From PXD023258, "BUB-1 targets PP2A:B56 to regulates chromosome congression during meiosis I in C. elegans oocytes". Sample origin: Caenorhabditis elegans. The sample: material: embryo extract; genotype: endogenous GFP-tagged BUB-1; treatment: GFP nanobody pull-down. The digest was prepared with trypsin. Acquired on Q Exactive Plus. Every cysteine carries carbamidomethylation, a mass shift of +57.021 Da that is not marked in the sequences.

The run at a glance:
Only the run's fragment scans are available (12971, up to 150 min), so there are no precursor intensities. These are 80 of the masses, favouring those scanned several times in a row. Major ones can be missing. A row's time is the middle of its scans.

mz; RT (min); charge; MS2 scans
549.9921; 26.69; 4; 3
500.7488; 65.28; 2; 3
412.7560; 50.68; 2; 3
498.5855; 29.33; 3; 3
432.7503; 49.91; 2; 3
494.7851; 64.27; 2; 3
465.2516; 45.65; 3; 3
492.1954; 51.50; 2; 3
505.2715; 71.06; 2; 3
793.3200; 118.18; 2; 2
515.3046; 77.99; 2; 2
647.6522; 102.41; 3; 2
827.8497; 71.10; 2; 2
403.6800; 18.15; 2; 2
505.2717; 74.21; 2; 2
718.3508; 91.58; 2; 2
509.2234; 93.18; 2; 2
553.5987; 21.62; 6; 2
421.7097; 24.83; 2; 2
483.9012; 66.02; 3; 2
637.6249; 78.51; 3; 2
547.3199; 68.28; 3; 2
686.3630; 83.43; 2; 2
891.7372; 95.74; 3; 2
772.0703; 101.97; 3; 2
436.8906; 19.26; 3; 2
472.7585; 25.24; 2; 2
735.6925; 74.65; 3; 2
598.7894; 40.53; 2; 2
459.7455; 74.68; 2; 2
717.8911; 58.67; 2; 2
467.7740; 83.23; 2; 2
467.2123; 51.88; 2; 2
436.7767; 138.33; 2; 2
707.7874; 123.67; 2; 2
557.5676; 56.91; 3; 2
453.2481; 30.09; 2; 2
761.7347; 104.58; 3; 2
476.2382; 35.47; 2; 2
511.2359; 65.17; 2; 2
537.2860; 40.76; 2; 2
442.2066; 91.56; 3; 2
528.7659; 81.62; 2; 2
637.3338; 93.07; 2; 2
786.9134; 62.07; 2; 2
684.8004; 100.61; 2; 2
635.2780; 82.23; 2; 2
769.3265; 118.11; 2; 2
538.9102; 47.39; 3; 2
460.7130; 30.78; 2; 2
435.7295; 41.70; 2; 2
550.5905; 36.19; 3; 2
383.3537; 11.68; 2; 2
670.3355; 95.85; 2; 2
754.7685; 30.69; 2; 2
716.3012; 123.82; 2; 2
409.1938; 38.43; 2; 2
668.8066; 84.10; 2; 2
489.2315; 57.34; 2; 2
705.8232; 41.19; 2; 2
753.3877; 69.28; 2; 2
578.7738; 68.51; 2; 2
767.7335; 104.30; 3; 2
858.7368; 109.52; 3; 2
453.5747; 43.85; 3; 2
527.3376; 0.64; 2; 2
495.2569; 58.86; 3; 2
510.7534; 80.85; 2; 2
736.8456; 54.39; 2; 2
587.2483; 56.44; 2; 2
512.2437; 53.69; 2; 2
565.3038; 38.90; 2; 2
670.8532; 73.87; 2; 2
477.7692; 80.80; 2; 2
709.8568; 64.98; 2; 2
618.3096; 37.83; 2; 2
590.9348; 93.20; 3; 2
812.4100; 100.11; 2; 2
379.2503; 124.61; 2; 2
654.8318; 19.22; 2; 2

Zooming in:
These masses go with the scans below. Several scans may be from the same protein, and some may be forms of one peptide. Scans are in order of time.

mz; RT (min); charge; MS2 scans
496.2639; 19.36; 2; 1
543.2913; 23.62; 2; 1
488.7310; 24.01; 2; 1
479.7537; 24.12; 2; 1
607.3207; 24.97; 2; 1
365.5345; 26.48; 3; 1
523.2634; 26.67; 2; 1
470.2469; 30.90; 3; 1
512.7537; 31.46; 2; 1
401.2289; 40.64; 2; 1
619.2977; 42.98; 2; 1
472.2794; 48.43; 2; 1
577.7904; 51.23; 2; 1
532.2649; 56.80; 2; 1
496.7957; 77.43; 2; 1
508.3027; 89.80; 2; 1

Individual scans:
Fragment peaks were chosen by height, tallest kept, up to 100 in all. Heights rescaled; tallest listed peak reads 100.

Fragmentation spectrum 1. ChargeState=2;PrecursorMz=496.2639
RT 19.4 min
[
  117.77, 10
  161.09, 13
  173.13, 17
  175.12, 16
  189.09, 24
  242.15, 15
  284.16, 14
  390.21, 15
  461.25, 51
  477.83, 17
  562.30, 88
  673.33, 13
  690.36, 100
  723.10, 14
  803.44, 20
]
Candidates:
1. TSIQTQSAR (99%)
Source protein: RSD-2 domain-containing protein (rsd-2, Q9XUE3)
Labelled peaks:
y1	175.12
y4	461.25
y5	562.30
y6	690.36
y7	803.44
b2	189.09
y6-17	673.33
b3-18	284.16
a2	161.09
internal IQ	242.15

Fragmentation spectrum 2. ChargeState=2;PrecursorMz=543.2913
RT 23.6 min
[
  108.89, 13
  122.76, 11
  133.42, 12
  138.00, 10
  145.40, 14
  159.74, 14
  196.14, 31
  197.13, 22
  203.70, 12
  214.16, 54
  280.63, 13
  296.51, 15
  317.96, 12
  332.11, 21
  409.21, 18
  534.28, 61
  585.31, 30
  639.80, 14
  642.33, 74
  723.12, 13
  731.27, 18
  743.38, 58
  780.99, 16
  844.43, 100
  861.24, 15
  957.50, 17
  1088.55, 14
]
Candidates:
1. QLTTGPANGAR (99%)
Source protein: Anillin-like protein 1 (ani-1, Q9XTT4)
Labelled peaks:
y6	585.31
y7	642.33
y8	743.38
y9	844.43
y10	957.50
a2	214.16
precursor-18^2	534.28

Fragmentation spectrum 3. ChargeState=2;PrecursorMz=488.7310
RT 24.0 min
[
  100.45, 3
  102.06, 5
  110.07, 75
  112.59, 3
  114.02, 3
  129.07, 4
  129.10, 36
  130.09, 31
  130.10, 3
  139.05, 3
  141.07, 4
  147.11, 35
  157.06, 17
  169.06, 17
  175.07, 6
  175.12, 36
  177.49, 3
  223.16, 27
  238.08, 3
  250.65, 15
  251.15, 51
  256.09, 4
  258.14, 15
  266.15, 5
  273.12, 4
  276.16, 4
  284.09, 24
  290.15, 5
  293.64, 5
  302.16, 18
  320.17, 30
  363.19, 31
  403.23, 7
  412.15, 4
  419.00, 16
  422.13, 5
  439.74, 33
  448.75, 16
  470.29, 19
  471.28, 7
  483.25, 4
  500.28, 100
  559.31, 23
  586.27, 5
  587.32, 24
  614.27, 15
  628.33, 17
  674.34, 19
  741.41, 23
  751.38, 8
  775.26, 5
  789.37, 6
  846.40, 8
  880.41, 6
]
Candidates:
1. EGDSSPIDR at M+1 (90%)
Source protein: Tight junction protein ZO-1 (zoo-1, Q8I103)
Labelled peaks:
y1	175.12
y2	290.15
y3	403.23
y4	500.28
y4^2	250.65
y5	587.32
y6	674.34
y7	789.37
y8	846.40
y2-17	273.12
b2-18	169.06
b3-18	284.09
a1	102.06

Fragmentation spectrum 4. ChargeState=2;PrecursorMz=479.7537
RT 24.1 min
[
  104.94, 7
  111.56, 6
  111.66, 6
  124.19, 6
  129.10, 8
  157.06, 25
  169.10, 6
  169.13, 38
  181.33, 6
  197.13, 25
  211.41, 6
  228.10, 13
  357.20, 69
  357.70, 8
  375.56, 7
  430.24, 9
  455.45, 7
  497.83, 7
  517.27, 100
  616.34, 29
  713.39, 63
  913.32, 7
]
Candidates:
1. SSAPVSAPSR (90%)
Source protein: GYF domain-containing protein gyf-1 (gyf-1, Q09237)
Labelled peaks:
y4	430.24
y5	517.27
y6	616.34
y7	713.39
y7^2	357.20
b2-18	157.06
b3-18	228.10
internal AP	169.10
internal PV-28	169.13
internal PV	197.13

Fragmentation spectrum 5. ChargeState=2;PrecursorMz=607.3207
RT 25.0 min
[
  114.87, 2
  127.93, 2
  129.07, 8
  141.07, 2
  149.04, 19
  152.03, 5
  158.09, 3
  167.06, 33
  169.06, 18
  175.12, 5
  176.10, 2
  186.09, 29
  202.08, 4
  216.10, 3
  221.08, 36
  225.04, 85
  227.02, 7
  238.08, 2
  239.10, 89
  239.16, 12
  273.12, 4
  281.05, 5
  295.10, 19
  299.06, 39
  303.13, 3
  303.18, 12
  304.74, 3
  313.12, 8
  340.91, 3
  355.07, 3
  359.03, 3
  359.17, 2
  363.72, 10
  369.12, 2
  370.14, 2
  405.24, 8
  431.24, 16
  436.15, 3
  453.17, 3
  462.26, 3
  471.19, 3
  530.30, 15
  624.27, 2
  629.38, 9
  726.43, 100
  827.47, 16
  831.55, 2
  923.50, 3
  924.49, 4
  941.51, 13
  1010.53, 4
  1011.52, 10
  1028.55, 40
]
Candidates:
1. GQSNTPVVQGAR (99%)
Source protein: Anillin-like protein 1 (ani-1, Q9XTT4)
Labelled peaks:
y1	175.12
y3	303.18
y4	431.24
y5	530.30
y6	629.38
y7	726.43
y7^2	363.72
y8	827.47
y9	941.51
y10	1028.55
b2	186.09
b3	273.12
y8-18^2	405.24
y9-18	923.50
y9-17	924.49
y9-18^2	462.26
y10-18	1010.53
y10-17	1011.52
b2-17	169.06
b4-17	370.14
b5-17	471.19
a2	158.09
internal GA	129.07
internal SN	202.08
internal QS	216.10
internal SNT	303.13

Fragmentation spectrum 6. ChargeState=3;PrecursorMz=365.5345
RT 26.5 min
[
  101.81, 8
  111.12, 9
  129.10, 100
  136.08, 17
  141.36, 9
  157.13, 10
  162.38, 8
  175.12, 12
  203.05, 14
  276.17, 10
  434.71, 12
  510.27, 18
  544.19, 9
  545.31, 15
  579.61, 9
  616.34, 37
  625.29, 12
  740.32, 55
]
Candidates:
1. ILKDDAYTR (99%)
Source protein: Nuclear exosome regulator NRDE2 (nrde-2, G5EG51)
Labelled peaks:
y1	175.12
y2	276.17
y4	510.27
y5	625.29
y6	740.32
y7^2	434.71
imm Y	136.08

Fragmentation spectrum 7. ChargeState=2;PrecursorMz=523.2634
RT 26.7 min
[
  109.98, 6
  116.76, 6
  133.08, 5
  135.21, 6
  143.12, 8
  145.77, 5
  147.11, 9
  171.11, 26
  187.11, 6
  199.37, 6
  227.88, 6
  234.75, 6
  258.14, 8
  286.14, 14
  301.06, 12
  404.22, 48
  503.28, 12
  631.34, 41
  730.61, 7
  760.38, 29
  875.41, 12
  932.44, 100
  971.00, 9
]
Candidates:
1. IGDEGAVGAEK (99%)
Source protein: Nuclear exosome regulator NRDE2 (nrde-2, G5EG51)
Labelled peaks:
y1	147.11
y4	404.22
y5	503.28
y7	631.34
y8	760.38
y9	875.41
y10	932.44
b2	171.11
b3	286.14
a2	143.12
a3	258.14

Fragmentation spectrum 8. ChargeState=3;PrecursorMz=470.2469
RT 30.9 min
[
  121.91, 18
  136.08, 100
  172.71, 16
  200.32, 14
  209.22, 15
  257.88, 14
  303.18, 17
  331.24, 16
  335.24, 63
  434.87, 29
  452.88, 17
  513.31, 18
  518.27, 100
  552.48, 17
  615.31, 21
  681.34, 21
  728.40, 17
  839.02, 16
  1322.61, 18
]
Candidates:
1. KGPSASSLYSQGAR (90%)
Source protein: Anillin-like protein 1 (ani-1, Q9XTT4)
Labelled peaks:
y3	303.18
y5	518.27
y6	681.34
b7	615.31
b8	728.40
imm Y	136.08

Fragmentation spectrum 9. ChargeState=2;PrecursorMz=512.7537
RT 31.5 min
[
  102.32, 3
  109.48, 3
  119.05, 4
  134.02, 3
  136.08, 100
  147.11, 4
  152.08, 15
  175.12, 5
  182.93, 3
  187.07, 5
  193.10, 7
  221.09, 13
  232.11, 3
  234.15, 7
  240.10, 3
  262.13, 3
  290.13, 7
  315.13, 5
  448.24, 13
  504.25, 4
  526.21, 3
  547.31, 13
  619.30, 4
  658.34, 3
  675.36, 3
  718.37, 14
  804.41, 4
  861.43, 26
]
Candidates:
1. YGEQVDVSK (99%)
Source protein: Anillin-like protein 1 (ani-1, Q9XTT4)
Labelled peaks:
y1	147.11
y2	234.15
y4	448.24
y5	547.31
y6	675.36
y7	804.41
y8	861.43
b2	221.09
y6-17	658.34
a2	193.10
internal GE	187.07
internal GEQ	315.13
imm Y	136.08

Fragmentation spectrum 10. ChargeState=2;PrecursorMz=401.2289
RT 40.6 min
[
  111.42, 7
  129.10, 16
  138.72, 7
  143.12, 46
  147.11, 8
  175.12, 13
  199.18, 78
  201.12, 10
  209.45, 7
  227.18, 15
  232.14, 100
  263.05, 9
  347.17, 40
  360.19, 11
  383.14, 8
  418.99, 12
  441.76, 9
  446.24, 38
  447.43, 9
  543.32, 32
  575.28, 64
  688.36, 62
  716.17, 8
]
Candidates:
1. ILEVN[+0.9840]GR (99%)
Source protein: Tight junction protein ZO-1 (zoo-1, Q8I103)
Labelled peaks:
y1	175.12
y2	232.14
y3	347.17
y4	446.24
y5	575.28
y6	688.36
b2	227.18
a2	199.18

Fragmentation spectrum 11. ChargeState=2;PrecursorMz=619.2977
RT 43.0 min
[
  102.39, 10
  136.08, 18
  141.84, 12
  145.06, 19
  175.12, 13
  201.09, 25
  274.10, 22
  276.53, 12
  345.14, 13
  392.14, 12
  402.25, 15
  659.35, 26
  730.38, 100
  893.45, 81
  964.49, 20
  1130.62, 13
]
Candidates:
1. SGEAYAQELNR (99%)
Source protein: Splicing factor 3B subunit 1 domain-containing protein (sftb-1, G5EEQ8)
Labelled peaks:
y1	175.12
y3	402.25
y5	659.35
y6	730.38
y7	893.45
y8	964.49
b2	145.06
b3	274.10
b4	345.14
internal EA	201.09
imm Y	136.08

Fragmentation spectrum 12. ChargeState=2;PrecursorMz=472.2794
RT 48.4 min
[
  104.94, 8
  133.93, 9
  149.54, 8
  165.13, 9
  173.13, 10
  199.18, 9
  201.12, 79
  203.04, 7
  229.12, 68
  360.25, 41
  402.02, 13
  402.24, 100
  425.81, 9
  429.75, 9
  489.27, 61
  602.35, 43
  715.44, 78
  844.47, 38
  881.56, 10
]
Candidates:
1. VEILSPGTK (99%)
Source protein: RSD-2 domain-containing protein (rsd-2, Q9XUE3)
Labelled peaks:
y4	402.24
y5	489.27
y6	602.35
y7	715.44
y8	844.47
b2	229.12
a2	201.12

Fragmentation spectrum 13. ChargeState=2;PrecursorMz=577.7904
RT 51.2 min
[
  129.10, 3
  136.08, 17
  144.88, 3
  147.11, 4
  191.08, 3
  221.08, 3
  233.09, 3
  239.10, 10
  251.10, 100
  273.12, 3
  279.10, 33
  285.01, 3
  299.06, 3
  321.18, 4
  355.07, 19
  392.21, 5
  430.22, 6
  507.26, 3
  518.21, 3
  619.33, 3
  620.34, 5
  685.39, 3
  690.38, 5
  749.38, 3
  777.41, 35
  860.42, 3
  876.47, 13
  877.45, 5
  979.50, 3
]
Candidates:
1. DYVSANIASSK (99%)
Source protein: Anillin-like protein 1 (ani-1, Q9XTT4)
Labelled peaks:
y1	147.11
y3	321.18
y4	392.21
y6	619.33
y7	690.38
y8	777.41
y9	876.47
b2	279.10
y1-18	129.10
y9-17^2	430.22
a2	251.10
internal SAN	273.12
imm Y	136.08

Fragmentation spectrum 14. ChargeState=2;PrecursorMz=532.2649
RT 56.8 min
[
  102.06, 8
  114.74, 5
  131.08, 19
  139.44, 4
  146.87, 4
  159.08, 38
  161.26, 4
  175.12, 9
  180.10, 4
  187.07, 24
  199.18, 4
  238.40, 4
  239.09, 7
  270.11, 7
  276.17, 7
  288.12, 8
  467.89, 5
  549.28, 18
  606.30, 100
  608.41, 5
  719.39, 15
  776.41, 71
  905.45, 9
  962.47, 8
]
Candidates:
1. TGEGLGSWTR (99%)
Source protein: Anillin-like protein 1 (ani-1, Q9XTT4)
Labelled peaks:
y1	175.12
y2	276.17
y4	549.28
y5	606.30
y6	719.39
y7	776.41
y8	905.45
y9	962.47
b2	159.08
b3	288.12
b3-18	270.11
a2	131.08
internal GE	187.07
imm E	102.06

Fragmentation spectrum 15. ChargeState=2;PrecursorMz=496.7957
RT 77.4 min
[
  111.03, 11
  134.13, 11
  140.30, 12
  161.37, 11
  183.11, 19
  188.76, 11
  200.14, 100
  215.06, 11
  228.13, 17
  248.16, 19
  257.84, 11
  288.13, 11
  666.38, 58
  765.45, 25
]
Candidates:
1. NLVGTFITK (90%)
Source protein: Nuclear exosome regulator NRDE2 (nrde-2, G5EG51)
Labelled peaks:
y2	248.16
y6	666.38
y7	765.45
b2	228.13
a2	200.14

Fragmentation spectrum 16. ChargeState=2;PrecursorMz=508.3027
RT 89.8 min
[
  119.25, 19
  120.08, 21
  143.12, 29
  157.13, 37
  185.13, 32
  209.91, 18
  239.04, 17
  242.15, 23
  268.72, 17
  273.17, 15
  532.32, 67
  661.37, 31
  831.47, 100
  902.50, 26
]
Candidates:
1. IAGIEPIFR (99%)
Source protein: RING-type domain-containing protein (CELE_Y57A10A.31, Q9NA71)
Labelled peaks:
y4	532.32
y5	661.37
y7	831.47
y8	902.50
b2	185.13
b3	242.15
a2	157.13
imm F	120.08

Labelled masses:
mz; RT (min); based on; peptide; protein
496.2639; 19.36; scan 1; TSIQTQSAR; rsd-2
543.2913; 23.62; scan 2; QLTTGPANGAR; ani-1
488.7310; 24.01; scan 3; EGDSSPIDR at M+1; zoo-1
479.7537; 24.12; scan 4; SSAPVSAPSR; gyf-1
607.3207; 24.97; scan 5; GQSNTPVVQGAR; ani-1
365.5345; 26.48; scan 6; ILKDDAYTR; nrde-2
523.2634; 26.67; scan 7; IGDEGAVGAEK; nrde-2
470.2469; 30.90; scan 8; KGPSASSLYSQGAR; ani-1
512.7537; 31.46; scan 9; YGEQVDVSK; ani-1
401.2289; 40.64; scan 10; ILEVN[+0.9840]GR; zoo-1
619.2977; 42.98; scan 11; SGEAYAQELNR; sftb-1
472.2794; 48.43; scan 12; VEILSPGTK; rsd-2
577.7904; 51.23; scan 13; DYVSANIASSK; ani-1
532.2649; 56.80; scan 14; TGEGLGSWTR; ani-1
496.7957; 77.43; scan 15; NLVGTFITK; nrde-2
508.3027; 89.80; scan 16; IAGIEPIFR; RING-type domain-containing protein (Q9NA71)

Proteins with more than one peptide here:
- Scans 1 and 12: 2 peptides of RSD-2 domain-containing protein (rsd-2, Q9XUE3). These scans cover residues 522-530 and 722-730 of its 1319 residues.
- Scans 2, 5, 8, 9, 13 and 14: 6 peptides of Anillin-like protein 1 (ani-1, Q9XTT4). These scans cover residues 482-493, 561-574, 750-760, 856-866, 880-888 and 1042-1051 of its 1159 residues.
- Scans 3 and 10: 2 peptides of Tight junction protein ZO-1 (zoo-1, Q8I103). These scans cover residues 369-375 and 1075-1083 of its 1163 residues.
- Scans 6, 7 and 15: 3 peptides of Nuclear exosome regulator NRDE2 (nrde-2, G5EG51). These scans cover residues 572-582, 797-805 and 1194-1202 of its 1270 residues.